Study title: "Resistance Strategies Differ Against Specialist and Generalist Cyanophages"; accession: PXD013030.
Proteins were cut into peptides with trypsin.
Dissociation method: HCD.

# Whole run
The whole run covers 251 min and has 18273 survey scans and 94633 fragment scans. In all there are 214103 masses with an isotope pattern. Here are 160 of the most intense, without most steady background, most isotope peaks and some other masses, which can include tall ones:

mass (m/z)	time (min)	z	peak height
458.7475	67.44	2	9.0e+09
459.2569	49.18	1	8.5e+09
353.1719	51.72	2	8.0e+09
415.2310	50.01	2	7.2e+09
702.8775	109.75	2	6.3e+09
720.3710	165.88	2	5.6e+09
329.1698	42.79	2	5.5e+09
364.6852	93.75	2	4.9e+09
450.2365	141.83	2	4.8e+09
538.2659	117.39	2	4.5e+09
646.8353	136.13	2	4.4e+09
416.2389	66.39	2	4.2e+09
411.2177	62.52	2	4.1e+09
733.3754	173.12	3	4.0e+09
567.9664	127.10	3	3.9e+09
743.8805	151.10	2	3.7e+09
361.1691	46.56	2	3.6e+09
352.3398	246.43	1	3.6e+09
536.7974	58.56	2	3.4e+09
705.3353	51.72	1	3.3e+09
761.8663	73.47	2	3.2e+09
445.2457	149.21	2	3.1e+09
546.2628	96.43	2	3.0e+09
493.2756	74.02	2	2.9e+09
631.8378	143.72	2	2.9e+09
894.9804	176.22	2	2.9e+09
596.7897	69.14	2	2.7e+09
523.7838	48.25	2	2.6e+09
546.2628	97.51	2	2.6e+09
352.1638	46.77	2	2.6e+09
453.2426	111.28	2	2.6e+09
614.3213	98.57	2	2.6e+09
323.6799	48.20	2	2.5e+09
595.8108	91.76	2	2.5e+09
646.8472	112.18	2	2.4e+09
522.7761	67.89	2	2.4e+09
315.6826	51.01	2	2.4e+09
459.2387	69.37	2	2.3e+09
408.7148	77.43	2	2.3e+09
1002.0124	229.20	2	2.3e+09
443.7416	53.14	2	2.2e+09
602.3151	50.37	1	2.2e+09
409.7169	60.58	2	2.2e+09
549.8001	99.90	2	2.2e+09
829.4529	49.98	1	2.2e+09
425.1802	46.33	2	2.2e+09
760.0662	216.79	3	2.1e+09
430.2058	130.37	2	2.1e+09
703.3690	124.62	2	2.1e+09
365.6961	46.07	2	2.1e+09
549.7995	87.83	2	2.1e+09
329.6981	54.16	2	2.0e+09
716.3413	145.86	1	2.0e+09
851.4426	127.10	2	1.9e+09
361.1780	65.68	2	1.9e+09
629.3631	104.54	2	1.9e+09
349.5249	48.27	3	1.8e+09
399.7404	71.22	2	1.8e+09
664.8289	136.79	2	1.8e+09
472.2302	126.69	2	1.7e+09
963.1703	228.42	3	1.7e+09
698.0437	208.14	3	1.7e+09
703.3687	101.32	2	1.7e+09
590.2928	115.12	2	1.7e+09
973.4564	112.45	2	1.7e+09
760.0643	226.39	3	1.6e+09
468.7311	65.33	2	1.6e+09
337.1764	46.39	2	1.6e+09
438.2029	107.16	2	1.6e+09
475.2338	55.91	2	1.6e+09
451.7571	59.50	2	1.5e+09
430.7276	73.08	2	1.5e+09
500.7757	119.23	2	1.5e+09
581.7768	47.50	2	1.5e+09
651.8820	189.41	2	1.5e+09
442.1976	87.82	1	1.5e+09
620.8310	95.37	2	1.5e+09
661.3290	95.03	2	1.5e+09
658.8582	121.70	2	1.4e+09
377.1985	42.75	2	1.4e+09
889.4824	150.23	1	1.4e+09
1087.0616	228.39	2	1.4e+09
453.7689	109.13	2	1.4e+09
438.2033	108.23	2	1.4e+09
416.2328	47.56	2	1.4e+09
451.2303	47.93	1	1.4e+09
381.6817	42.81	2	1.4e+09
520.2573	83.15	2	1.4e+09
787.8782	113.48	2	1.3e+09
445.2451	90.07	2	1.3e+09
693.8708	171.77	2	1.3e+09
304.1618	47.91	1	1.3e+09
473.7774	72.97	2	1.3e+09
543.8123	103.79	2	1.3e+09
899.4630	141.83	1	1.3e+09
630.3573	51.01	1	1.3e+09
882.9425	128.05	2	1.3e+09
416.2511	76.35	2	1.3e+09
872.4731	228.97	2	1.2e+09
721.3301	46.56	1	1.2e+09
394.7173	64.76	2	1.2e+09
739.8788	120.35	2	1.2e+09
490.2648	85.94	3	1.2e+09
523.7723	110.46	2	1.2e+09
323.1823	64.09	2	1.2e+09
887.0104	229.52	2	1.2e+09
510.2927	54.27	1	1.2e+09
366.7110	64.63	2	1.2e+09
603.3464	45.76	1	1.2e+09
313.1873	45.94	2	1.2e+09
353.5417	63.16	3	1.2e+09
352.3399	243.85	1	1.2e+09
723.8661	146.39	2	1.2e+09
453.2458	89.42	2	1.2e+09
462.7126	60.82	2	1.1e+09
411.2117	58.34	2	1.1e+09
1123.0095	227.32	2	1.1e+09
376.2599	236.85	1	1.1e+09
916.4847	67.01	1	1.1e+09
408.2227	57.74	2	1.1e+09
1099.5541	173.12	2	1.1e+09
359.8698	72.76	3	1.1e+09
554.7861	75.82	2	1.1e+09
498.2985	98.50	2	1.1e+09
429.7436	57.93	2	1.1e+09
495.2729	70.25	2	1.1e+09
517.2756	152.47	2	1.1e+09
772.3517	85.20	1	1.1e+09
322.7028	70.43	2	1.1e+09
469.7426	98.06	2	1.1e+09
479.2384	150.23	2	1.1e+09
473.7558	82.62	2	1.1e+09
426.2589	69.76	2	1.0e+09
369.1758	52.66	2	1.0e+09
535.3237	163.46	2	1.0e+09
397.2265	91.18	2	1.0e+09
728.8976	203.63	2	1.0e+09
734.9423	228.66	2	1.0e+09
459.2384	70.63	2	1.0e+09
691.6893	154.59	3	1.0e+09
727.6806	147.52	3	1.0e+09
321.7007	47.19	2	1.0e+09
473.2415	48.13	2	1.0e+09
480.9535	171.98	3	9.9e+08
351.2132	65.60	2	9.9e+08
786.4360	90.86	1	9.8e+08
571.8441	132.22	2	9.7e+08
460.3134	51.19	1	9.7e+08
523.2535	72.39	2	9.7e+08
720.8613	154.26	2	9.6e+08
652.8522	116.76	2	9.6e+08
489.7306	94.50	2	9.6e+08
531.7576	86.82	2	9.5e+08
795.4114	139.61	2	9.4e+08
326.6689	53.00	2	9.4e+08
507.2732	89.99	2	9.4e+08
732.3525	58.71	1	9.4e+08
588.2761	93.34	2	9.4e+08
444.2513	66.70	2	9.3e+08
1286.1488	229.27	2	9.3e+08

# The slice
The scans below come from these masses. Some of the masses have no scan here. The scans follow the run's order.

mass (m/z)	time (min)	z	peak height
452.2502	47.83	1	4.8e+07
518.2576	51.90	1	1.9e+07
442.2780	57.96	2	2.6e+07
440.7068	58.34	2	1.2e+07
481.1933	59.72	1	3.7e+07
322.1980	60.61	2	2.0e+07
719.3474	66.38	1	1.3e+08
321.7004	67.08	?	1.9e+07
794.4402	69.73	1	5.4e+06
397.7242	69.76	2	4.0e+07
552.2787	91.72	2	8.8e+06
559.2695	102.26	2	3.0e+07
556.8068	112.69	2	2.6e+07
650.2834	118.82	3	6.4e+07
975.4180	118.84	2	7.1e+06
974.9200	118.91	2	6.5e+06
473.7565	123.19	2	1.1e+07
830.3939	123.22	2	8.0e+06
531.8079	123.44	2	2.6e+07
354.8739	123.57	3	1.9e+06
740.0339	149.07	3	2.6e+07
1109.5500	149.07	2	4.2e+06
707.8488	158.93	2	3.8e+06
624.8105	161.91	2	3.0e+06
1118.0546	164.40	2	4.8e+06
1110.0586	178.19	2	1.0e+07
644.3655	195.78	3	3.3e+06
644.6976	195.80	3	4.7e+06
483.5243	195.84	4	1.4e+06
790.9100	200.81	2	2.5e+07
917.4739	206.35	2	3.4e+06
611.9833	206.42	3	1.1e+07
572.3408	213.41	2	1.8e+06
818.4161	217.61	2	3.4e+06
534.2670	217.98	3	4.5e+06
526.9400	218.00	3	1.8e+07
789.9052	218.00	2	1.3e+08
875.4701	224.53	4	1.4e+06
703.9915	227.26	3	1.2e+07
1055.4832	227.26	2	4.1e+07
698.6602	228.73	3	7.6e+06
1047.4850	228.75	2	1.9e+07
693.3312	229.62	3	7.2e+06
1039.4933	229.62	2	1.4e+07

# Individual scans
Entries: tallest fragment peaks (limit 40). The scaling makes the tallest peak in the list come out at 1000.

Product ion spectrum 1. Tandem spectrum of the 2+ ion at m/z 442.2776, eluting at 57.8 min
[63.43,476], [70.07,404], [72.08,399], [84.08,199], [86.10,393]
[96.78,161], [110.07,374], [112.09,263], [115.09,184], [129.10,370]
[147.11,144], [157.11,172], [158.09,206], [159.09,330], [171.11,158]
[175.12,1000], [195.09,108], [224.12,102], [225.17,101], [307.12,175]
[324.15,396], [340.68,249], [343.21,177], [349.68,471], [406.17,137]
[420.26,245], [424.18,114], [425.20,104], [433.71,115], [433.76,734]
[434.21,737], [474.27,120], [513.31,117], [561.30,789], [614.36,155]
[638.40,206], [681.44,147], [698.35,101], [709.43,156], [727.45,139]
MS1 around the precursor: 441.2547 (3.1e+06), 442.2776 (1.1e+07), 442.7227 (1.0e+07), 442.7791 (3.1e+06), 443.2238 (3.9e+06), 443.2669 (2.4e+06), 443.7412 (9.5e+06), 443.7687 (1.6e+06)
Peptide: RLTPVAAR
Confidence: almost certain, 99%
Explained peaks: 70.07 -> imm P, 72.08 -> imm V, 86.10 -> imm L/I, 112.09 -> imm R-NH3, 157.11 -> y1-H2O, 158.09 -> y1-NH3, 175.12 -> y1, 433.76 -> precursor-NH3++, 513.31 -> y5, 614.36 -> y6, 638.40 -> b6, 681.44 -> a7, 709.43 -> b7, 727.45 -> y7

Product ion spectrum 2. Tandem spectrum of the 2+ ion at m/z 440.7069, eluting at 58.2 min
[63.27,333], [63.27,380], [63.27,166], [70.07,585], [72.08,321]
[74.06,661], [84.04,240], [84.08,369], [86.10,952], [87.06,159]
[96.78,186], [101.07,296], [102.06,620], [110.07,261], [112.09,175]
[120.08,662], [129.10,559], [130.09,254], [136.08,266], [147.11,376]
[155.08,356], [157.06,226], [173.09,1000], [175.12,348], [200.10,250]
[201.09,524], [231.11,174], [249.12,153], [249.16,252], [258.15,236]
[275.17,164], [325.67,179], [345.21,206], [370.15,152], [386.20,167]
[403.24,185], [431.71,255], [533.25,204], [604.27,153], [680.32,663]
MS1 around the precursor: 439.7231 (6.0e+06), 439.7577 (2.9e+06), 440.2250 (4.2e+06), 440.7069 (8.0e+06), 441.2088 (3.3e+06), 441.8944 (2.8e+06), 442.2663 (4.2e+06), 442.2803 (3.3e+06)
Peptide: AEFEEQK
Confidence: more likely than not, 65%
Other possibilities: anything else, less likely, 35%
Explained peaks: 84.04 -> imm E-H2O, 84.08 -> imm K-NH3, 101.07 -> imm Q, 102.06 -> imm E, 120.08 -> imm F, 129.10 -> y1-H2O, 130.09 -> y1-NH3, 147.11 -> y1, 173.09 -> a2, 201.09 -> b2, 258.15 -> y2-NH3, 275.17 -> y2, 386.20 -> y3-H2O, 533.25 -> y4, 680.32 -> y5

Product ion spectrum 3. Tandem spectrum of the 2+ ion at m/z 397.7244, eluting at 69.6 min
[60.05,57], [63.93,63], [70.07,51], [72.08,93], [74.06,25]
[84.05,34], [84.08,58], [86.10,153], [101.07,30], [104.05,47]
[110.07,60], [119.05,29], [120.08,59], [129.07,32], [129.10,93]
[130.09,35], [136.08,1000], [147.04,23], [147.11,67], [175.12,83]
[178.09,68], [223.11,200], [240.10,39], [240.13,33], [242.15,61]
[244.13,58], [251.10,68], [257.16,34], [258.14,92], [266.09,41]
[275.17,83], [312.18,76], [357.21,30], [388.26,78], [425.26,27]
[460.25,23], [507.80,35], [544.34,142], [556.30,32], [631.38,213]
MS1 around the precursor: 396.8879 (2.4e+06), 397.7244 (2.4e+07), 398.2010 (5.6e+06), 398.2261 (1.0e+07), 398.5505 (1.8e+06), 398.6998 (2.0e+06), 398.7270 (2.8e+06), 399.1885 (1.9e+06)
Peptide: YSGVLQK
Confidence: almost certain, 99%
Explained peaks: 60.05 -> imm S, 72.08 -> imm V, 84.05 -> imm Q-NH3, 84.08 -> imm K-NH3, 86.10 -> imm L/I, 101.07 -> imm Q, 129.10 -> y1-H2O, 130.09 -> y1-NH3, 136.08 -> imm Y, 147.11 -> y1, 223.11 -> a2, 242.15 -> int(LQ), 244.13 -> int(SGV), 251.10 -> b2, 257.16 -> y2-H2O, 258.14 -> y2-NH3, 275.17 -> y2, 357.21 -> int(SGVL), 388.26 -> y3, 544.34 -> y5, 631.38 -> y6

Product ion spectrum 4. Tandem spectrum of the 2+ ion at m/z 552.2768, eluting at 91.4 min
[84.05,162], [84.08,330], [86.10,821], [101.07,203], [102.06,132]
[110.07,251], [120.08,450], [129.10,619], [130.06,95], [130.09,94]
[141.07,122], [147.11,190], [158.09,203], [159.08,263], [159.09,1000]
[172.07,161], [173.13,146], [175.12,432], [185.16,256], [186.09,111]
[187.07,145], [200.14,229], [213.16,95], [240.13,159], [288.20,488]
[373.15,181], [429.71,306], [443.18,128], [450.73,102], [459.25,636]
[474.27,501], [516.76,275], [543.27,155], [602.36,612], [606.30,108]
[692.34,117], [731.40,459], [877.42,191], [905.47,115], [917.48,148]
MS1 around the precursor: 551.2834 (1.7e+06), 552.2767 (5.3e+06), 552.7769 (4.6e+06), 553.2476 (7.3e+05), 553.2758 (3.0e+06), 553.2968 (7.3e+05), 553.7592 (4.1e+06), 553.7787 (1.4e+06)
Peptide: ADWEKGEIR
Confidence: almost certain, 99%
Explained peaks: 84.05 -> imm E-H2O, 84.08 -> imm K-NH3, 86.10 -> imm L/I, 102.06 -> imm E, 158.09 -> y1-NH3, 159.08 -> a2, 159.09 -> imm W, 175.12 -> y1, 187.07 -> b2, 288.20 -> y2, 373.15 -> b3, 450.73 -> y7-NH3++, 459.25 -> y7++, 474.27 -> y4, 516.76 -> y8++, 543.27 -> precursor-H2O++, 602.36 -> y5, 731.40 -> y6, 917.48 -> y7

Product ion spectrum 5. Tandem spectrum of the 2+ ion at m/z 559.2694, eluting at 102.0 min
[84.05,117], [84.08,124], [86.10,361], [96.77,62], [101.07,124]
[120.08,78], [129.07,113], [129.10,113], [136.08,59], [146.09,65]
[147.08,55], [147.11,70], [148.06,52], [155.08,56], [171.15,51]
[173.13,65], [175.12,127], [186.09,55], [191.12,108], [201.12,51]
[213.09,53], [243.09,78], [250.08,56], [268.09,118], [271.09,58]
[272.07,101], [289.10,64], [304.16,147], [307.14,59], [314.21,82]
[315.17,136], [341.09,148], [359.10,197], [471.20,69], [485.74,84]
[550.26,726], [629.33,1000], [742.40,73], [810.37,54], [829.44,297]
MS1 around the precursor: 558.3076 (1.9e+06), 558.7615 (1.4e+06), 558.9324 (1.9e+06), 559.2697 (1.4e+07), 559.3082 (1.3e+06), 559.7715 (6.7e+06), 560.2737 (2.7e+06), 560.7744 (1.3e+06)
Peptide: QC(cam)SLPLDRE
Confidence: almost certain, 99%
Explained peaks: 84.05 -> imm E-H2O, 86.10 -> imm L/I, 101.07 -> a1, 148.06 -> y1, 173.13 -> int(SL-CO), 201.12 -> int(SL), 271.09 -> b2-H2O, 272.07 -> b2-NH3, 289.10 -> b2, 304.16 -> y2, 315.17 -> y5++, 359.10 -> b3-NH3, 471.20 -> b4-H2O, 485.74 -> b8++, 550.26 -> precursor-H2O++, 629.33 -> y5, 742.40 -> y6, 829.44 -> y7

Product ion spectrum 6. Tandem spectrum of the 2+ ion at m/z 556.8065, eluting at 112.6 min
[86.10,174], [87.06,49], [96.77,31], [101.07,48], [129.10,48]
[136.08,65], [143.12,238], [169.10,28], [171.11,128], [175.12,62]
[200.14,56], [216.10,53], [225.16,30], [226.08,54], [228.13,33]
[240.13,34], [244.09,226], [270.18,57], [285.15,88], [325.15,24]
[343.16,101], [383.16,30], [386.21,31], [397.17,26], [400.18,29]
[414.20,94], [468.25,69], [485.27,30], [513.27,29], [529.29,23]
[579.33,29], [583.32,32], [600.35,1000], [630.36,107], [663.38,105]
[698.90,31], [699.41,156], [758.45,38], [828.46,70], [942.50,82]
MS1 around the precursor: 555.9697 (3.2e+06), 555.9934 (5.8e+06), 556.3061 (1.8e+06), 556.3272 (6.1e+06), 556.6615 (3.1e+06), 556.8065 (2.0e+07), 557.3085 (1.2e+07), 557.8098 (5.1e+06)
Peptide: GINEVPSGLAR
Confidence: almost certain, 99%
Explained peaks: 86.10 -> imm L/I, 87.06 -> imm N, 143.12 -> a2, 171.11 -> b2, 175.12 -> y1, 200.14 -> int(IN-CO), 216.10 -> int(NE-CO), 226.08 -> int(NE-H2O), 228.13 -> int(IN), 244.09 -> int(NE), 285.15 -> b3, 325.15 -> int(NEV-H2O), 343.16 -> int(NEV), 386.21 -> a4, 397.17 -> b4-NH3, 414.20 -> b4, 485.27 -> a5, 513.27 -> b5, 583.32 -> y6-NH3, 600.35 -> y6, 699.41 -> y7, 828.46 -> y8, 942.50 -> y9

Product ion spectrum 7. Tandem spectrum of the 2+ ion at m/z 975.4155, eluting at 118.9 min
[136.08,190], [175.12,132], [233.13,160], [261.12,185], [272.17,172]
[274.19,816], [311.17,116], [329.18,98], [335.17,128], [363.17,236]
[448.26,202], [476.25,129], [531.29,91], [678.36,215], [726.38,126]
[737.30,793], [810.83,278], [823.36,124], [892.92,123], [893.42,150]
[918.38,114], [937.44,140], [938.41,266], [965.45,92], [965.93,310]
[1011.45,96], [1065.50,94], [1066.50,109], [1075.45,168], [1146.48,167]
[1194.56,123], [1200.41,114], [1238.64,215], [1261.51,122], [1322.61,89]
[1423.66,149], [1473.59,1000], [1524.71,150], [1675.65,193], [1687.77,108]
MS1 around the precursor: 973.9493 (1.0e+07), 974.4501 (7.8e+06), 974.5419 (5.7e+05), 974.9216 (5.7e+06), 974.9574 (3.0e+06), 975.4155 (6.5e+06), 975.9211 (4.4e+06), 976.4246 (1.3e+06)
Peptide: IGSAFPDDGHDETSMDVR as its M+1 isotope
Confidence: highly likely, 90%
Explained peaks: 175.12 -> y1, 274.19 -> y2, 311.17 -> b4-H2O, 329.18 -> b4, 363.17 -> int(GSAF), 448.26 -> a5, 476.25 -> b5, 737.30 -> y13++, 810.83 -> y14++, 918.38 -> y17++, 1146.48 -> y10, 1261.51 -> y11, 1473.59 -> y13, 1675.65 -> b16

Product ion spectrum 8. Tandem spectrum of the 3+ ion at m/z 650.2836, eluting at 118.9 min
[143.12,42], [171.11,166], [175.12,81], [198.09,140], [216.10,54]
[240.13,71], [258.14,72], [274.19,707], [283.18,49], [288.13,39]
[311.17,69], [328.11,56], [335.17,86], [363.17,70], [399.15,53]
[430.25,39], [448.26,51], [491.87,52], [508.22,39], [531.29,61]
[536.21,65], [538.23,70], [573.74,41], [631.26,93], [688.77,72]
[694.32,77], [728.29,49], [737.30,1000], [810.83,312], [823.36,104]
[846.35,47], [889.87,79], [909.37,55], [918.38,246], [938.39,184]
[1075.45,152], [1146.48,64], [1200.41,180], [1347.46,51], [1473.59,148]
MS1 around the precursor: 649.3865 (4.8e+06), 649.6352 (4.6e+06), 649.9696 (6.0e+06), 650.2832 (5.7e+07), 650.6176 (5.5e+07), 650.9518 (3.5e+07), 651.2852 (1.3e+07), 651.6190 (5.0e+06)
Peptide: IGSAFPDDGHDETSMDVR
Confidence: almost certain, 98%
Explained peaks: 143.12 -> a2, 171.11 -> b2, 175.12 -> y1, 198.09 -> int(GSA-H2O), 216.10 -> int(GSA), 240.13 -> b3-H2O, 258.14 -> b3, 274.19 -> y2, 311.17 -> b4-H2O, 328.11 -> int(PDD), 363.17 -> int(GSAF), 573.74 -> y10++, 631.26 -> y11++, 688.77 -> y12++, 728.29 -> y13-H2O++, 737.30 -> y13++, 810.83 -> y14++, 846.35 -> y15++, 889.87 -> y16++, 909.37 -> y17-H2O++, 918.38 -> y17++, 1146.48 -> y10, 1473.59 -> y13

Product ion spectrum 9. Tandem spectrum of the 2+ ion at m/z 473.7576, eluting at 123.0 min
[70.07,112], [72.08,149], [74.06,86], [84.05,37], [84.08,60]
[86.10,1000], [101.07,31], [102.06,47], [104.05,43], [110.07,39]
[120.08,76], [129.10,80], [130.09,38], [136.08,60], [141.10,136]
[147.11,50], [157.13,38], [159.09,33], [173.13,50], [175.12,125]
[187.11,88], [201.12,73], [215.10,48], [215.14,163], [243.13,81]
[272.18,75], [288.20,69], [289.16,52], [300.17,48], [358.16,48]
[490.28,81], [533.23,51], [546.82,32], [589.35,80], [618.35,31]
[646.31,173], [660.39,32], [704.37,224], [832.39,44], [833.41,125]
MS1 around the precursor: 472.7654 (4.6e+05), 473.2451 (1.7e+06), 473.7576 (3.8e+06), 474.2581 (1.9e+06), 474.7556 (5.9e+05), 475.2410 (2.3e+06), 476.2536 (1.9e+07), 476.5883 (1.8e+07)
Peptide: IEDVAMLR
Confidence: almost certain, 99%
Explained peaks: 72.08 -> imm V, 84.05 -> imm E-H2O, 86.10 -> imm L/I, 102.06 -> imm E, 104.05 -> imm M, 175.12 -> y1, 187.11 -> int(DV-CO), 215.10 -> int(DV), 215.14 -> a2, 243.13 -> b2, 288.20 -> y2, 358.16 -> b3, 490.28 -> y4, 589.35 -> y5, 704.37 -> y6, 833.41 -> y7

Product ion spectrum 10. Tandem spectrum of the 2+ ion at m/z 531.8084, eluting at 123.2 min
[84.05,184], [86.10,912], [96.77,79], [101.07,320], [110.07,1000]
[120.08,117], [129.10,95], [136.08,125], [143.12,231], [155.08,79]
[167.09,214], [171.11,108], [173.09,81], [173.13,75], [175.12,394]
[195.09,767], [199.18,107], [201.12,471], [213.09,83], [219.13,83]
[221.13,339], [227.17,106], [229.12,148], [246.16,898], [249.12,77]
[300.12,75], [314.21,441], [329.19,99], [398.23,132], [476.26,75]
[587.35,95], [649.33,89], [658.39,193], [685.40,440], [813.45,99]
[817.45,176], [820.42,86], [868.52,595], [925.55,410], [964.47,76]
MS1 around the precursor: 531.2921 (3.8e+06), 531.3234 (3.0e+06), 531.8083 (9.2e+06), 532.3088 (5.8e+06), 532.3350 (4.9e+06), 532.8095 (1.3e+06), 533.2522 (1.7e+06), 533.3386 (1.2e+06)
Peptide: HGPIALLDAR
Confidence: almost certain, 99%
Explained peaks: 86.10 -> imm L/I, 110.07 -> imm H, 155.08 -> int(GP), 167.09 -> a2, 175.12 -> y1, 195.09 -> b2, 199.18 -> int(LL-CO), 201.12 -> int(LD-CO), 227.17 -> int(LL), 229.12 -> int(LD), 246.16 -> y2, 476.26 -> b5, 587.35 -> y5, 658.39 -> y6, 817.45 -> b8, 868.52 -> y8, 925.55 -> y9

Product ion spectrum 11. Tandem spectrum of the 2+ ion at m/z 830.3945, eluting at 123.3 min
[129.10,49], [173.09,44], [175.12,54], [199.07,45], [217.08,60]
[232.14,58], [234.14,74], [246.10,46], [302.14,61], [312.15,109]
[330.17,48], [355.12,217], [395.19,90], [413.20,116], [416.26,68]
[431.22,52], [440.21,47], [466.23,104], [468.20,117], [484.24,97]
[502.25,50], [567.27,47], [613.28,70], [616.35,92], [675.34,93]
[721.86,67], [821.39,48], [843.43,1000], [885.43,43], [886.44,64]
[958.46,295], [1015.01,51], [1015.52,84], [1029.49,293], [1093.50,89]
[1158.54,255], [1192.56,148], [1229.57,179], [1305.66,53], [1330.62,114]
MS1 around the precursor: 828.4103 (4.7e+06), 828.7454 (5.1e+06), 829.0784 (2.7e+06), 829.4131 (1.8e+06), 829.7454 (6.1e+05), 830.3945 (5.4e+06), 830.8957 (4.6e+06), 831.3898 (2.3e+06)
Peptide: GC(cam)HIVDTTC(cam)PWVSK
Confidence: highly likely, 90%
Explained peaks: 129.10 -> y1-H2O, 234.14 -> y2, 355.12 -> b3, 440.21 -> a4, 468.20 -> b4, 567.27 -> b5, 616.35 -> y5, 721.86 -> y12++, 821.39 -> precursor-H2O++, 1093.50 -> y9, 1192.56 -> y10, 1305.66 -> y11

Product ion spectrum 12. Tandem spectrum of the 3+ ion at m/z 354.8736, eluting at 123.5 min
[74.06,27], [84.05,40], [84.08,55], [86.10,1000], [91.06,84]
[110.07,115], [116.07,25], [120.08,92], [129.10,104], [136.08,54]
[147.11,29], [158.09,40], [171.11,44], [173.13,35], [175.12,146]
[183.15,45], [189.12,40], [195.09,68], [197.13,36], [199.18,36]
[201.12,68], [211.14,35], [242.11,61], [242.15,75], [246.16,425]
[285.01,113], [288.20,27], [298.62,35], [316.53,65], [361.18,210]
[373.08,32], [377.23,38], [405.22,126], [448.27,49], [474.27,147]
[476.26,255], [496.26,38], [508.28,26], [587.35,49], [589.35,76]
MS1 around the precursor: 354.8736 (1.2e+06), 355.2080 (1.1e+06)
Same neutral mass as scan 10, in a different charge state and at about the same time. Recurring here: that scan's b2, b5, y1, y2 and y5.
Peptide: HGPIALLDAR
Confidence: almost certain, 99%
Explained peaks: 86.10 -> imm L/I, 110.07 -> imm H, 158.09 -> y1-NH3, 175.12 -> y1, 183.15 -> int(PI-CO), 195.09 -> b2, 211.14 -> int(PI), 246.16 -> y2, 361.18 -> y3, 377.23 -> a4, 405.22 -> b4, 448.27 -> a5, 474.27 -> y4, 476.26 -> b5, 587.35 -> y5, 589.35 -> b6

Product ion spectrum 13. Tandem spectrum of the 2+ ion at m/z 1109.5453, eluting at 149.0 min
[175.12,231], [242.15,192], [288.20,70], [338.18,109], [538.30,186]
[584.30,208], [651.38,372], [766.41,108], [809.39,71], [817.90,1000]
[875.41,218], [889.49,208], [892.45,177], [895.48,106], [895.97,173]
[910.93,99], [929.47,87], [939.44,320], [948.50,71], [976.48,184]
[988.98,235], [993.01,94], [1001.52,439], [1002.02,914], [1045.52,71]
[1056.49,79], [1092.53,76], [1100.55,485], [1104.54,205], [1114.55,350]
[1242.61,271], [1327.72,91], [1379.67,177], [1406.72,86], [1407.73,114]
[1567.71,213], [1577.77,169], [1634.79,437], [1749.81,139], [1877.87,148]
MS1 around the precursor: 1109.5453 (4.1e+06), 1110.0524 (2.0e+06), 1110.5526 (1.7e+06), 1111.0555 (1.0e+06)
Peptide: AGIVGADGPTHQGQYDISYLR
Confidence: almost certain, 99%
Explained peaks: 175.12 -> y1, 242.15 -> b3, 288.20 -> y2, 538.30 -> y4, 584.30 -> b7, 651.38 -> y5, 766.41 -> y6, 809.39 -> y14-NH3++, 817.90 -> y14++, 875.41 -> y15++, 910.93 -> y16++, 929.47 -> y7, 939.44 -> y17++, 948.50 -> a11, 976.48 -> b11, 988.98 -> y18++, 1045.52 -> y19++, 1100.55 -> precursor-H2O++, 1104.54 -> b12, 1114.55 -> y9, 1242.61 -> y10, 1379.67 -> y11, 1567.71 -> b16, 1577.77 -> y13, 1634.79 -> y14, 1749.81 -> y15, 1877.87 -> y17

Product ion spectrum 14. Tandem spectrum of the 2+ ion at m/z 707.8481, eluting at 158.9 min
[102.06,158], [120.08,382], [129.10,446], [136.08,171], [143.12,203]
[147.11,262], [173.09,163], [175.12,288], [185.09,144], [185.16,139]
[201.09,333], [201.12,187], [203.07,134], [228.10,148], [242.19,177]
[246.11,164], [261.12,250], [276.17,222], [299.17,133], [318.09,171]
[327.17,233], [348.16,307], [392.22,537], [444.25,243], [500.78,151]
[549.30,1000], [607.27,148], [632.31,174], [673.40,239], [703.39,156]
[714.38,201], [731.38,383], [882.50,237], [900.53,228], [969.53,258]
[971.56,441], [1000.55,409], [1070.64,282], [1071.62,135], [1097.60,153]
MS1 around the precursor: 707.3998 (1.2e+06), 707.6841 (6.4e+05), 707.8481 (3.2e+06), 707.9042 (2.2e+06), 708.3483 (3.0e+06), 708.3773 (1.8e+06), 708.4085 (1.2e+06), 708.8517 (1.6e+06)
Peptide: SDDPPTIEQWVK
Confidence: more likely than not, 75%
Other possibilities: anything else, less likely, 25%
Explained peaks: 102.06 -> imm E, 129.10 -> y1-H2O, 147.11 -> y1, 203.07 -> b2, 318.09 -> b3, 500.78 -> y8++, 549.30 -> y9++, 1000.55 -> y8, 1097.60 -> y9

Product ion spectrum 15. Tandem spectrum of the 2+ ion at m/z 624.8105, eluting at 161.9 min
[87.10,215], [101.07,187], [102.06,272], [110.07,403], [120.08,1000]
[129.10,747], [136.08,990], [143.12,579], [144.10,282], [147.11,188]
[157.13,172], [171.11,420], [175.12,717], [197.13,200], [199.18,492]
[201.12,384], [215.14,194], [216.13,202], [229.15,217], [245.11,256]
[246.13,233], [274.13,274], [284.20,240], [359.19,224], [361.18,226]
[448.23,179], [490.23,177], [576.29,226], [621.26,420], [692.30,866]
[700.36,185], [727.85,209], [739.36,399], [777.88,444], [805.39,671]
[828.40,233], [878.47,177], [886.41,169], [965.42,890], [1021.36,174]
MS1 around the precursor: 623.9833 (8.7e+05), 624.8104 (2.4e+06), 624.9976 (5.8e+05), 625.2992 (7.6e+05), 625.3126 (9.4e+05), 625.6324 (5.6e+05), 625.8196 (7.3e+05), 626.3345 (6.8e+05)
Peptide: GLIC(cam)LAMEGER
Confidence: almost certain, 99%
Explained peaks: 102.06 -> imm E, 143.12 -> a2, 171.11 -> b2, 175.12 -> y1, 284.20 -> b3, 361.18 -> y3, 490.23 -> y4, 621.26 -> y5, 692.30 -> y6, 805.39 -> y7, 965.42 -> y8

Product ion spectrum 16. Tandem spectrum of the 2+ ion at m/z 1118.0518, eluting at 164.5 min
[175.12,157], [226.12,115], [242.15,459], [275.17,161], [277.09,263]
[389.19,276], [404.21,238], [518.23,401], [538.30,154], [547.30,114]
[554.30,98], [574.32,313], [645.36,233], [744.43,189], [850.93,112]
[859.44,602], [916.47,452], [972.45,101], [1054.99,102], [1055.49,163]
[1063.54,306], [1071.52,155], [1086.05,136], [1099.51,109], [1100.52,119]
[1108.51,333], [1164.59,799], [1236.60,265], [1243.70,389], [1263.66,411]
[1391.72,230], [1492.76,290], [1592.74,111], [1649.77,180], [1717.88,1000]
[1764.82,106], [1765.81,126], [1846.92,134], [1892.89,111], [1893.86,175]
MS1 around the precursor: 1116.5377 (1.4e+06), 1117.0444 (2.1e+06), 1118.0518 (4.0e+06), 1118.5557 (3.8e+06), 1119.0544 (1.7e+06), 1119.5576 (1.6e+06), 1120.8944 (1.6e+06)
Peptide: not identified

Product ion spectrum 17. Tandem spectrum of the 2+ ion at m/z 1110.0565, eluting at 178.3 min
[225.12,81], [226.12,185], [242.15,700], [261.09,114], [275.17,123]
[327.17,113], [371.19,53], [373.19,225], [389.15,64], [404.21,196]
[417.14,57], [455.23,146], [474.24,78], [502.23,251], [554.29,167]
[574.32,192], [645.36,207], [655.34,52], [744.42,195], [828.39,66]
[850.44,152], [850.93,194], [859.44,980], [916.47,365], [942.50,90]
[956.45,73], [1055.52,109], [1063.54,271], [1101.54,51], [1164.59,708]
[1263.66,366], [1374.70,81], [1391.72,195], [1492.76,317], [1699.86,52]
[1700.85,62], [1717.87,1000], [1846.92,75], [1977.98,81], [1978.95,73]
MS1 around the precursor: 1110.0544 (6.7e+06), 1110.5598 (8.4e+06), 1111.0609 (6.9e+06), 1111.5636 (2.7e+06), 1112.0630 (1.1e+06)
Peptide: unidentified

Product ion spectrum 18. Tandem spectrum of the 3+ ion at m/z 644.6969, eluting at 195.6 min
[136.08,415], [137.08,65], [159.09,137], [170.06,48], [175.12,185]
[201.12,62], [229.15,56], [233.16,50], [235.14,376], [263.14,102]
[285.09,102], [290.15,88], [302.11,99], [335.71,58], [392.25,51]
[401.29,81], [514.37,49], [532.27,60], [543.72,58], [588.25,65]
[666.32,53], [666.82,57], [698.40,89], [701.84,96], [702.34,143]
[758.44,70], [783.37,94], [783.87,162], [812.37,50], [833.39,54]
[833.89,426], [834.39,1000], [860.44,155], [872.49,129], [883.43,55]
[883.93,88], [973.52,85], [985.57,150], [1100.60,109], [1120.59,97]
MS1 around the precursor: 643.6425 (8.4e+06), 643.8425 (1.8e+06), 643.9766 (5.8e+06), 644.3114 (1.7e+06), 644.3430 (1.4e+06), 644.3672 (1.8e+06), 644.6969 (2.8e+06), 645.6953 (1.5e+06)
Peptide: KKAPC(cam)IIFIDELDAIGK as its M+1 isotope
Confidence: more likely than not, 80%
Other possibilities: anything else, less likely, 20%
Explained peaks: 698.40 -> b6, 860.44 -> y8, 973.52 -> y9, 1120.59 -> y10

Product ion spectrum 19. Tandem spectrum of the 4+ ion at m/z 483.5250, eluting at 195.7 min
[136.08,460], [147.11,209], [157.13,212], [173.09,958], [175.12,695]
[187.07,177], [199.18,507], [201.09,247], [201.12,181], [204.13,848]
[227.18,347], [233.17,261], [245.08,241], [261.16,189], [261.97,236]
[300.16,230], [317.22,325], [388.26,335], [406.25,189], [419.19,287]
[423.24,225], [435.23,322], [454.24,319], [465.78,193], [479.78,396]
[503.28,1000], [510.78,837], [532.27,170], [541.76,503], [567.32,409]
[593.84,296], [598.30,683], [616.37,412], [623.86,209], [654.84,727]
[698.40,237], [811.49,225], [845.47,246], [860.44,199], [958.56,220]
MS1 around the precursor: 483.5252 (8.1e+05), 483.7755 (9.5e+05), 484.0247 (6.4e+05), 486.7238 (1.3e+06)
Peptide: KKAPC(cam)IIFIDELDAIGK
Confidence: almost certain, 99%
Explained peaks: 147.11 -> y1, 204.13 -> y2, 300.16 -> int(LDA), 317.22 -> y3, 388.26 -> y4, 406.25 -> b7++, 479.78 -> b8++, 503.28 -> y5, 593.84 -> b10++, 616.37 -> y6, 698.40 -> b6, 811.49 -> b7, 860.44 -> y8, 958.56 -> b8

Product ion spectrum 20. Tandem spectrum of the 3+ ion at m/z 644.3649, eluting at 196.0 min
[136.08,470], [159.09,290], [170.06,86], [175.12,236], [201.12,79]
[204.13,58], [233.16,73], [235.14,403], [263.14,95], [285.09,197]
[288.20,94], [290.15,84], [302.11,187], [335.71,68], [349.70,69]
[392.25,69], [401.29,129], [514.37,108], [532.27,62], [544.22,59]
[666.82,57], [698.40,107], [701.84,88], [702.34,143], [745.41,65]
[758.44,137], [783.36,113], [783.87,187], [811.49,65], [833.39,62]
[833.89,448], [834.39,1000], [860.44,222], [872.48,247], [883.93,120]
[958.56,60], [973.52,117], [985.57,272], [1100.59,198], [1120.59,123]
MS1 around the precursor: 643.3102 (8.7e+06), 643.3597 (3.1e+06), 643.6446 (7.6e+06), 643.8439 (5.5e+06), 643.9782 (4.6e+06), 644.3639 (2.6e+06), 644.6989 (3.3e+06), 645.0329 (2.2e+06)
The same neutral mass as scan 19, in a different charge state and at about the same time. The peaks in common include that scan's b6, b7, b8, y2 and y8.
Peptide: KKAPC(cam)IIFIDELDAIGK
Confidence: highly likely, 90%
Explained peaks: 204.13 -> y2, 349.70 -> b6++, 698.40 -> b6, 745.41 -> y7, 811.49 -> b7, 860.44 -> y8, 958.56 -> b8, 973.52 -> y9, 1120.59 -> y10

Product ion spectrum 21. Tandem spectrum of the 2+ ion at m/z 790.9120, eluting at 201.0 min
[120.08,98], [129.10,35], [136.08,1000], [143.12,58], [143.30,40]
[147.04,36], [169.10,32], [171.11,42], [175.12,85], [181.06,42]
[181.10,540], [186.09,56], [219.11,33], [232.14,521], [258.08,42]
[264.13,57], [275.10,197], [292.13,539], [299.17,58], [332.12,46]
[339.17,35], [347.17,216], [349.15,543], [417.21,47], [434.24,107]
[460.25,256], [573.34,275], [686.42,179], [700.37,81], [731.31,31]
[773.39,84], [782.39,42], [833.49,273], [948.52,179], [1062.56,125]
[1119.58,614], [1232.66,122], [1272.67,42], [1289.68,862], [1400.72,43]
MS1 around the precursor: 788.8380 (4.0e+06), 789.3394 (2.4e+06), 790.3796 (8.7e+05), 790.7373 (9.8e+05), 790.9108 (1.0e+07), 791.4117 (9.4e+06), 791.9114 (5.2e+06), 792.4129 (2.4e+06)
Peptide: YQGLGNDFLLLDGR
Confidence: almost certain, 99%
Explained peaks: 120.08 -> imm F, 136.08 -> imm Y, 143.12 -> int(GL-CO), 171.11 -> int(GL), 175.12 -> y1, 186.09 -> int(QG), 232.14 -> y2, 264.13 -> a2, 275.10 -> b2-NH3, 292.13 -> b2, 299.17 -> int(QGL), 332.12 -> b3-NH3, 347.17 -> y3, 349.15 -> b3, 460.25 -> y4, 573.34 -> y5, 686.42 -> y6, 700.37 -> y13-H2O++, 782.39 -> precursor-NH3++, 833.49 -> y7, 948.52 -> y8, 1062.56 -> y9, 1119.58 -> y10, 1232.66 -> y11, 1289.68 -> y12, 1400.72 -> y13-NH3

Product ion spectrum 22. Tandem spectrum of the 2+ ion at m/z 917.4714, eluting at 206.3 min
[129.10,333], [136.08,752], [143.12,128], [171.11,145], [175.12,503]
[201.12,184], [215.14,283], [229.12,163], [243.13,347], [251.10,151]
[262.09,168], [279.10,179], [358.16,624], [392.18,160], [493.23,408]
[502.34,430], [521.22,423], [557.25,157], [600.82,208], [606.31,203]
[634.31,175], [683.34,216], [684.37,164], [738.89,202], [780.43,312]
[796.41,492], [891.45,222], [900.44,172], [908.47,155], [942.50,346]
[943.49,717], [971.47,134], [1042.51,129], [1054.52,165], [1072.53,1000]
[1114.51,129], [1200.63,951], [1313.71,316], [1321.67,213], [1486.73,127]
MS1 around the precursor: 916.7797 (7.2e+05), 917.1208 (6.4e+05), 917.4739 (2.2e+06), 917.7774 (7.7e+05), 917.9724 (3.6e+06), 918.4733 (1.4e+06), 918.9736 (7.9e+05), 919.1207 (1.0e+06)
Peptide: LEDYLKEYYDTILR
Confidence: almost certain, 99%
Explained peaks: 136.08 -> imm Y, 175.12 -> y1, 215.14 -> a2, 243.13 -> b2, 251.10 -> int(DY-CO), 279.10 -> int(DY), 358.16 -> b3, 392.18 -> int(DYL), 493.23 -> a4, 502.34 -> y4, 521.22 -> b4, 600.82 -> y9++, 606.31 -> a5, 634.31 -> b5, 738.89 -> y11++, 780.43 -> y6, 796.41 -> y12++, 891.45 -> b7, 908.47 -> precursor-H2O++, 943.49 -> y7, 1054.52 -> b8, 1072.53 -> y8, 1200.63 -> y9, 1313.71 -> y10

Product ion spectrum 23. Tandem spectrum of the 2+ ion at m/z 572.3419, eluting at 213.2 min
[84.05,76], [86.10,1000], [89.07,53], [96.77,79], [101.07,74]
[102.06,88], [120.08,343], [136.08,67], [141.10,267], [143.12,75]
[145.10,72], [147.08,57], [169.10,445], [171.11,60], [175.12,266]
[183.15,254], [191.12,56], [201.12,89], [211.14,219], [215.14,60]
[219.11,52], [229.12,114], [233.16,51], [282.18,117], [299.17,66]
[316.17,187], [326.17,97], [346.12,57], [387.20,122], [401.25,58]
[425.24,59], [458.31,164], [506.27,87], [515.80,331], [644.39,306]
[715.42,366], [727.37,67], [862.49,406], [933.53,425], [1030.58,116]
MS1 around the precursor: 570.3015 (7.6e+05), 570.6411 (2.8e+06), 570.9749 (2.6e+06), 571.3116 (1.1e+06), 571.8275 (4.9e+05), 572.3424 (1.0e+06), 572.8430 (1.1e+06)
Peptide: LPAFAWAVLR
Confidence: almost certain, 99%
Explained peaks: 86.10 -> imm L/I, 120.08 -> imm F, 141.10 -> int(PA-CO), 143.12 -> int(AV-CO), 169.10 -> int(PA), 171.11 -> int(AV), 175.12 -> y1, 183.15 -> a2, 191.12 -> int(AF-CO), 211.14 -> b2, 219.11 -> int(AF), 282.18 -> b3, 316.17 -> int(PAF), 387.20 -> int(PAFA), 458.31 -> y4, 515.80 -> y9++, 644.39 -> y5, 715.42 -> y6, 862.49 -> y7, 933.53 -> y8, 1030.58 -> y9

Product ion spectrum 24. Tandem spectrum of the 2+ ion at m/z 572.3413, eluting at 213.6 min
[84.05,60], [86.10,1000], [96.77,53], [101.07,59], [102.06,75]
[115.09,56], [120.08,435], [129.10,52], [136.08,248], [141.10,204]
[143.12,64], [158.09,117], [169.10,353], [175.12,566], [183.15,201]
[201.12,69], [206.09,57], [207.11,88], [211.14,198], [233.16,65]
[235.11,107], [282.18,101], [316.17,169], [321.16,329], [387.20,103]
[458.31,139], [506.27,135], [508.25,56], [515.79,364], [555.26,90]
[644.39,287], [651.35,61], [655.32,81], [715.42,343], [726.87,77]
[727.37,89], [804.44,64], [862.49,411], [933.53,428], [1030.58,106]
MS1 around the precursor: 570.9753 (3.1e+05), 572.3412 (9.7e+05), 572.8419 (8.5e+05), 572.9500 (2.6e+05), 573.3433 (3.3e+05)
The same precursor as scan 23 and at about the same time. Recurring here: scan 23's y1, y4, y5, y6, y7, y8, y9 and y9++.
Peptide: LPAFAWAVLR
Confidence: almost certain, 99%
Explained peaks: 86.10 -> imm L/I, 120.08 -> imm F, 141.10 -> int(PA-CO), 158.09 -> y1-NH3, 169.10 -> int(PA), 175.12 -> y1, 183.15 -> a2, 211.14 -> b2, 282.18 -> b3, 316.17 -> int(PAF), 387.20 -> int(PAFA), 458.31 -> y4, 515.79 -> y9++, 644.39 -> y5, 715.42 -> y6, 862.49 -> y7, 933.53 -> y8, 1030.58 -> y9

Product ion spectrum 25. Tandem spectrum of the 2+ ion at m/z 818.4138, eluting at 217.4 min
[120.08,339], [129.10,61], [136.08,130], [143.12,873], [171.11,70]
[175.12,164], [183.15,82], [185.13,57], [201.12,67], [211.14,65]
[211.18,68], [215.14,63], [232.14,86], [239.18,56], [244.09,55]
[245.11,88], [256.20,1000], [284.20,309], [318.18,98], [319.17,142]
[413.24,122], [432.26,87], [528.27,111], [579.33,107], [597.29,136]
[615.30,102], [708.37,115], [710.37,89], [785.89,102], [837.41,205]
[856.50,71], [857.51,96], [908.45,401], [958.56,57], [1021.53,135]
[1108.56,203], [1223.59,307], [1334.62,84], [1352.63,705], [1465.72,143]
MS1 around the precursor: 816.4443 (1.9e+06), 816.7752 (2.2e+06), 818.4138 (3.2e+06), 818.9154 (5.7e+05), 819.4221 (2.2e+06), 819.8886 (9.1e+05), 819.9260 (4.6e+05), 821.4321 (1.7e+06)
Peptide: (cam)-LLEDSLAEEFLSGR
Confidence: highly likely, 85%
Other possibilities: anything else, less likely, 15%
Explained peaks: 120.08 -> imm F, 143.12 -> a1, 171.11 -> b1, 175.12 -> y1, 185.13 -> int(LA), 201.12 -> int(SL), 232.14 -> y2, 256.20 -> a2, 284.20 -> b2, 319.17 -> y3, 413.24 -> b3, 432.26 -> y4, 528.27 -> b4, 579.33 -> y5, 597.29 -> b5-H2O, 615.30 -> b5, 708.37 -> y6, 710.37 -> b6-H2O, 837.41 -> y7, 908.45 -> y8, 1021.53 -> y9, 1108.56 -> y10, 1223.59 -> y11, 1334.62 -> y12-H2O, 1352.63 -> y12, 1465.72 -> y13

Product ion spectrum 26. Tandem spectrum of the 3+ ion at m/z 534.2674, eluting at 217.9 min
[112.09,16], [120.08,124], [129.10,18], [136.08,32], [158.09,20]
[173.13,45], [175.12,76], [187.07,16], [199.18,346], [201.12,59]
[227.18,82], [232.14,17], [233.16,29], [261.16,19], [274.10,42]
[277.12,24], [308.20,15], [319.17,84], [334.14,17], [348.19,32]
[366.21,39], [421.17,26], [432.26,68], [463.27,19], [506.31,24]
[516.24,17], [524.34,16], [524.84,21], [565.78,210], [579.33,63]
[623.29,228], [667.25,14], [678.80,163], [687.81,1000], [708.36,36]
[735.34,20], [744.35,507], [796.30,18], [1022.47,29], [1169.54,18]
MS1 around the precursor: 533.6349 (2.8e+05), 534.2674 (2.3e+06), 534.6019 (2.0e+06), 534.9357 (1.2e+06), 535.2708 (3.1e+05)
Compared with scan 25, the neutral mass is about 35.03 Da lighter. Shared peaks include that scan's y1, y2, y3, y4, y5 and y6.
Peptide: LLEDSLAEEFLSGR plus a sodium ion in place of a proton (+21.982 Da), site not determined
Confidence: highly likely, 90%
Explained peaks: 112.09 -> imm R-NH3, 120.08 -> imm F, 158.09 -> y1-NH3, 173.13 -> int(SL-CO), 175.12 -> y1, 199.18 -> a2, 201.12 -> int(SL), 227.18 -> b2, 232.14 -> y2, 233.16 -> int(FL-CO), 261.16 -> int(FL), 277.12 -> int(EF), 319.17 -> y3, 348.19 -> int(FLS), 432.26 -> y4, 565.78 -> y10++, 579.33 -> y5, 623.29 -> y11++, 678.80 -> y12-H2O++, 687.81 -> y12++, 708.36 -> y6, 735.34 -> y13-H2O++, 744.35 -> y13++, 1022.47 -> b9, 1169.54 -> b10

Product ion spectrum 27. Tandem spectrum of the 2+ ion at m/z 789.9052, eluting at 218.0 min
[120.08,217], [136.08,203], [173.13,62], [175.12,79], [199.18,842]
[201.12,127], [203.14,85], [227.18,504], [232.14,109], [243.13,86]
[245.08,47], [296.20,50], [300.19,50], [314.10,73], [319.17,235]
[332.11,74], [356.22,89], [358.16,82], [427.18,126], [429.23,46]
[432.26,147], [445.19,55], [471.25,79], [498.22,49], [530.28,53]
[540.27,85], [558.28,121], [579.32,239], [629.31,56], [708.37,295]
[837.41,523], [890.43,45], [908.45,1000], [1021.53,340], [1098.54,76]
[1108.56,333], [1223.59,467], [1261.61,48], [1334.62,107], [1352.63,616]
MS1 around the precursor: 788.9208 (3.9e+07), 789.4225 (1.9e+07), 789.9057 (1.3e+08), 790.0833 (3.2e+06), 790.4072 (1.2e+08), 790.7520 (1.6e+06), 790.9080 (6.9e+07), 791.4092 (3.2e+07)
Compared with scan 25, this peptide measures about 57.02 Da lighter. The peaks in common include scan 25's y5, y6, y7, y8, y9, y10, y11 and y12. Shifted by that mass: that scan's b2 to 227.18, b3 to 356.22, b4 to 471.25, b5 to 558.28.
Peptide: LLEDSLAEEFLSGR
Confidence: almost certain, 99%
Explained peaks: 120.08 -> imm F, 173.13 -> int(SL-CO), 175.12 -> y1, 199.18 -> a2, 201.12 -> int(SL), 227.18 -> b2, 232.14 -> y2, 243.13 -> int(LE), 245.08 -> int(ED), 314.10 -> int(EDS-H2O), 319.17 -> y3, 332.11 -> int(EDS), 356.22 -> b3, 358.16 -> int(LED), 432.26 -> y4, 445.19 -> int(LEDS), 471.25 -> b4, 530.28 -> a5, 540.27 -> b5-H2O, 558.28 -> b5, 579.32 -> y5, 708.37 -> y6, 837.41 -> y7, 890.43 -> y8-H2O, 908.45 -> y8, 1021.53 -> y9, 1108.56 -> y10, 1223.59 -> y11, 1334.62 -> y12-H2O, 1352.63 -> y12

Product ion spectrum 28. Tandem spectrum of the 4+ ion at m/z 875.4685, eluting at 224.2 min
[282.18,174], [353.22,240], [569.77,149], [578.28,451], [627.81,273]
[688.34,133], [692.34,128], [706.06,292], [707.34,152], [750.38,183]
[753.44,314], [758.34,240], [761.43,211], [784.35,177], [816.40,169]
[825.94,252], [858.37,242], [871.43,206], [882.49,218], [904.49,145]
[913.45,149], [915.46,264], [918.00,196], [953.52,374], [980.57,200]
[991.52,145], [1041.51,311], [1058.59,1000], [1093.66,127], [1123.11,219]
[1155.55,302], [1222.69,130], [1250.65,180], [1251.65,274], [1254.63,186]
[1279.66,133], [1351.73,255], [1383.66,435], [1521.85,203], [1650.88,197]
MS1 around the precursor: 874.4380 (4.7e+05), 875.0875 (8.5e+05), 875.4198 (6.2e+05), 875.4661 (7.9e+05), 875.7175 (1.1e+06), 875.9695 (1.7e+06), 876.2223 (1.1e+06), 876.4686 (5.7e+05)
Peptide: VNAGHGLTYQNVEPIAAIPGME(me)ELNIGHTIVAR
Confidence: less likely, 30%
Other possibilities: anything else, more likely than not, 70%
Explained peaks: 282.18 -> int(PIA), 353.22 -> int(PIAA), 569.77 -> b11-NH3++, 578.28 -> b11++, 627.81 -> b12++, 692.34 -> b13++, 706.06 -> y20+++, 750.38 -> b8, 753.44 -> y7, 825.94 -> y15++, 882.49 -> y16++, 913.45 -> b9, 918.00 -> y17++, 953.52 -> y18++, 980.57 -> y9, 1041.51 -> b10, 1058.59 -> y20++, 1093.66 -> y10, 1123.11 -> y21++, 1155.55 -> b11, 1222.69 -> y11, 1254.63 -> b12, 1383.66 -> b13, 1650.88 -> y15

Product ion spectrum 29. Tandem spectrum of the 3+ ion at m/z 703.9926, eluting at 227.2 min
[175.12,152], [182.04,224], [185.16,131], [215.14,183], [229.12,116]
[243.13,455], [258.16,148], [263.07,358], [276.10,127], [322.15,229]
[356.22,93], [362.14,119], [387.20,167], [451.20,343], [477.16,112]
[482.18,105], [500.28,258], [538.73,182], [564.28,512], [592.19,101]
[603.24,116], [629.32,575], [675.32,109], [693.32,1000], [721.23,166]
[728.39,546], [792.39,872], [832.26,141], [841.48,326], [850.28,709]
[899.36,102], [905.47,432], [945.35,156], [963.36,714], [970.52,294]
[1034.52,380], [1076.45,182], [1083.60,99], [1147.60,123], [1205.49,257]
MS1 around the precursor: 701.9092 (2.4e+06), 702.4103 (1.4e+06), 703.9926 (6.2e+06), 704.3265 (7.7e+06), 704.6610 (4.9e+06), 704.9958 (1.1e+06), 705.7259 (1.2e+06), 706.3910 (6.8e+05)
Peptide: DM(ox)VDDEEILELVELEM(ox)R
Confidence: almost certain, 99%
Explained peaks: 175.12 -> y1, 215.14 -> int(EI-CO), 229.12 -> int(VE), 243.13 -> int(EI), 258.16 -> y2-CH4SO, 263.07 -> b2, 322.15 -> y2, 356.22 -> int(EIL), 362.14 -> b3, 387.20 -> y3-CH4SO, 451.20 -> y3, 477.16 -> b4, 500.28 -> y4-CH4SO, 564.28 -> y4, 592.19 -> b5, 629.32 -> y5-CH4SO, 675.32 -> y5-H2O, 693.32 -> y5, 721.23 -> b6, 728.39 -> y6-CH4SO, 792.39 -> y6, 832.26 -> b7-H2O, 841.48 -> y7-CH4SO, 850.28 -> b7, 899.36 -> b8-CH4SO, 905.47 -> y7, 945.35 -> b8-H2O, 963.36 -> b8, 970.52 -> y8-CH4SO, 1034.52 -> y8, 1076.45 -> b9, 1083.60 -> y9-CH4SO, 1147.60 -> y9, 1205.49 -> b10

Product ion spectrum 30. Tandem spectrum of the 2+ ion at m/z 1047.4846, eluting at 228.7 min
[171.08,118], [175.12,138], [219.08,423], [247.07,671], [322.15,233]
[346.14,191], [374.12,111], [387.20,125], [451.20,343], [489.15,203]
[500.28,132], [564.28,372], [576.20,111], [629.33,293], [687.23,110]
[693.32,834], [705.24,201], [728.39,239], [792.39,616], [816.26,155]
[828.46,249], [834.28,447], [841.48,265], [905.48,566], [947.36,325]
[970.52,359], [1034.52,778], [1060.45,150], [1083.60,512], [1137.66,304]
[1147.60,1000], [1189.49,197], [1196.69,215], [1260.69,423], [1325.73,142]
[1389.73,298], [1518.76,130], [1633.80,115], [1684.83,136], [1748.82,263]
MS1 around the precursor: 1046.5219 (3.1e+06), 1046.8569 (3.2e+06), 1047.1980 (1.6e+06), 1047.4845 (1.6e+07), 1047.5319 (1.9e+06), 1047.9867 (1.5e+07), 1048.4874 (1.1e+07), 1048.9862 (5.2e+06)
Relative to scan 29, the neutral mass is about 16.00 Da lighter. Shared peaks include scan 29's y2, y3, y4, y5, y6, y7, y8 and y9. Moved by the same mass: that scan's b2 to 247.07, b3 to 346.14, b5 to 576.20, b6 to 705.24, b7 to 834.28.
Peptide: DMVDDEEILELVELEM(ox)R
Confidence: almost certain, 99%
Explained peaks: 175.12 -> y1, 219.08 -> a2, 247.07 -> b2, 322.15 -> y2, 346.14 -> b3, 374.12 -> int(DEE), 387.20 -> y3-CH4SO, 451.20 -> y3, 489.15 -> int(DDEE), 500.28 -> y4-CH4SO, 564.28 -> y4, 576.20 -> b5, 629.33 -> y5-CH4SO, 687.23 -> b6-H2O, 693.32 -> y5, 705.24 -> b6, 728.39 -> y6-CH4SO, 792.39 -> y6, 816.26 -> b7-H2O, 834.28 -> b7, 841.48 -> y7-CH4SO, 905.48 -> y7, 947.36 -> b8, 970.52 -> y8-CH4SO, 1034.52 -> y8, 1060.45 -> b9, 1083.60 -> y9-CH4SO, 1147.60 -> y9, 1189.49 -> b10, 1196.69 -> y10-CH4SO, 1260.69 -> y10, 1325.73 -> y11-CH4SO, 1389.73 -> y11, 1518.76 -> y12, 1633.80 -> y13, 1684.83 -> y14-CH4SO, 1748.82 -> y14

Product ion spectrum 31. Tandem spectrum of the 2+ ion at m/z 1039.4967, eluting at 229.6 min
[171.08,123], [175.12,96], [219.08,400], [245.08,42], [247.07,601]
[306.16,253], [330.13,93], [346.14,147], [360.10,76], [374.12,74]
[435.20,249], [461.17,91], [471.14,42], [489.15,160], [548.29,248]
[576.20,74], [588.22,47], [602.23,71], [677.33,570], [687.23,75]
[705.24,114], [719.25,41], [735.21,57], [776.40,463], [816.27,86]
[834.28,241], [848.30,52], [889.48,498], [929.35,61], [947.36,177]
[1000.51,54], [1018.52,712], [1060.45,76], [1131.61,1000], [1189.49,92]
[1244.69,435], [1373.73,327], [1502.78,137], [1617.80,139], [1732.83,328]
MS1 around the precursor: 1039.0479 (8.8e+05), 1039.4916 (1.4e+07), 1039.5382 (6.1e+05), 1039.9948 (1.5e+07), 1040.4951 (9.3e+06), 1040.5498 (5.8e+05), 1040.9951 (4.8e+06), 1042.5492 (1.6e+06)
Compared with scan 30, the neutral mass is about 15.98 Da lighter. Recurring here: scan 30's b3, b5, b6, b7, b8, b9, b10 and y1. Moved by the same mass: that scan's y6 to 776.40, y7 to 889.48, y8 to 1018.52, y9 to 1131.61, y10 to 1244.69.
Peptide: DMVDDEEILELVELEMR
Confidence: highly likely, 90%
Explained peaks: 175.12 -> y1, 219.08 -> a2, 245.08 -> int(DE), 247.07 -> b2, 306.16 -> y2, 330.13 -> int(VDD), 346.14 -> b3, 360.10 -> int(DDE), 374.12 -> int(DEE), 435.20 -> y3, 461.17 -> b4, 489.15 -> int(DDEE), 548.29 -> y4, 576.20 -> b5, 677.33 -> y5, 687.23 -> b6-H2O, 705.24 -> b6, 776.40 -> y6, 816.27 -> b7-H2O, 834.28 -> b7, 889.48 -> y7, 929.35 -> b8-H2O, 947.36 -> b8, 1000.51 -> y8-H2O, 1018.52 -> y8, 1060.45 -> b9, 1131.61 -> y9, 1189.49 -> b10, 1244.69 -> y10, 1373.73 -> y11, 1502.78 -> y12, 1617.80 -> y13, 1732.83 -> y14

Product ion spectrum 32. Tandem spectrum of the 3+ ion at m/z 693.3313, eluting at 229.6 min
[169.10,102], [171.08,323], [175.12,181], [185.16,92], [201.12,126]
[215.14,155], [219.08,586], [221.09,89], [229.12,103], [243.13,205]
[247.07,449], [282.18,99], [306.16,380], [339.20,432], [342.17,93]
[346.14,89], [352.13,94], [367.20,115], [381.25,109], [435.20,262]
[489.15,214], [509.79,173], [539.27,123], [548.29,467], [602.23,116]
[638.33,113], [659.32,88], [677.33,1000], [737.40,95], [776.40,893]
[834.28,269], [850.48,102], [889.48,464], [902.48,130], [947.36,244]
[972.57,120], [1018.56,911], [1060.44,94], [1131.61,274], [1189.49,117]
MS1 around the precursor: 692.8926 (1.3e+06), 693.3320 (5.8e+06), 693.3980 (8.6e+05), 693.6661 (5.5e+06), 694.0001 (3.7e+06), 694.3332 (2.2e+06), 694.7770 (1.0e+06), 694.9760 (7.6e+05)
Same neutral mass as scan 31, in a different charge state and at about the same time. Shared peaks include that scan's y1, y2, y3, y4, y5, y6, y7 and y9.
Peptide: DMVDDEEILELVELEMR
Confidence: almost certain, 99%
Explained peaks: 175.12 -> y1, 201.12 -> int(VE-CO), 215.14 -> int(EI-CO), 219.08 -> a2, 229.12 -> int(VE), 243.13 -> int(EI), 247.07 -> b2, 306.16 -> y2, 346.14 -> b3, 435.20 -> y3, 489.15 -> int(DDEE), 548.29 -> y4, 659.32 -> y5-H2O, 677.33 -> y5, 776.40 -> y6, 834.28 -> b7, 889.48 -> y7, 947.36 -> b8, 1060.44 -> b9, 1131.61 -> y9, 1189.49 -> b10

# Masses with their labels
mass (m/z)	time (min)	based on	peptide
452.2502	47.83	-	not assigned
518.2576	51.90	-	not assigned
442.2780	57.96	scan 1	RLTPVAAR
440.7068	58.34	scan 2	AEFEEQK (uncertain)
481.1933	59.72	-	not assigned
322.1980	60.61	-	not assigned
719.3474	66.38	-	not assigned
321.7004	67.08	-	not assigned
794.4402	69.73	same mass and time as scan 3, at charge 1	YSGVLQK
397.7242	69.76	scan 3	YSGVLQK
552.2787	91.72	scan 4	ADWEKGEIR
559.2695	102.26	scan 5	QC(cam)SLPLDRE
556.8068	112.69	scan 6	GINEVPSGLAR
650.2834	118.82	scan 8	IGSAFPDDGHDETSMDVR
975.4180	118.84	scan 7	IGSAFPDDGHDETSMDVR as its M+1 isotope
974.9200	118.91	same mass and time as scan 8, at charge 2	IGSAFPDDGHDETSMDVR
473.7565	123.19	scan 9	IEDVAMLR
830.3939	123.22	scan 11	GC(cam)HIVDTTC(cam)PWVSK
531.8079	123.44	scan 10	HGPIALLDAR
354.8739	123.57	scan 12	HGPIALLDAR
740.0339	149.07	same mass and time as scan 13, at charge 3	AGIVGADGPTHQGQYDISYLR
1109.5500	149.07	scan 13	AGIVGADGPTHQGQYDISYLR
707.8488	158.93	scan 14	SDDPPTIEQWVK (uncertain)
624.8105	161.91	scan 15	GLIC(cam)LAMEGER
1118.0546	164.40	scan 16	not assigned
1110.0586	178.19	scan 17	not assigned
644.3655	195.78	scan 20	KKAPC(cam)IIFIDELDAIGK
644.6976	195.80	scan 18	KKAPC(cam)IIFIDELDAIGK as its M+1 isotope (uncertain)
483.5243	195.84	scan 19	KKAPC(cam)IIFIDELDAIGK
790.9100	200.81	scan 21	YQGLGNDFLLLDGR
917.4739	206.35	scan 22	LEDYLKEYYDTILR
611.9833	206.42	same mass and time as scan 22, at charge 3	LEDYLKEYYDTILR
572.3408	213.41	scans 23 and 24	LPAFAWAVLR
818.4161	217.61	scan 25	(cam)-LLEDSLAEEFLSGR
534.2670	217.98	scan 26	LLEDSLAEEFLSGR and a sodium ion in place of a proton (+21.982 Da), position not fixed by the fragments
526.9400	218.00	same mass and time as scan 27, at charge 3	LLEDSLAEEFLSGR
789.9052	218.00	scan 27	LLEDSLAEEFLSGR
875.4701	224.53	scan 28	VNAGHGLTYQNVEPIAAIPGME(me)ELNIGHTIVAR (only a guess)
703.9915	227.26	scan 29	DM(ox)VDDEEILELVELEM(ox)R
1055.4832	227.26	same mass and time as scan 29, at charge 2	DM(ox)VDDEEILELVELEM(ox)R
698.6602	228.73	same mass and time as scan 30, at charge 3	DMVDDEEILELVELEM(ox)R
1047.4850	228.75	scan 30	DMVDDEEILELVELEM(ox)R
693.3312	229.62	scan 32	DMVDDEEILELVELEMR
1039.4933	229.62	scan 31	DMVDDEEILELVELEMR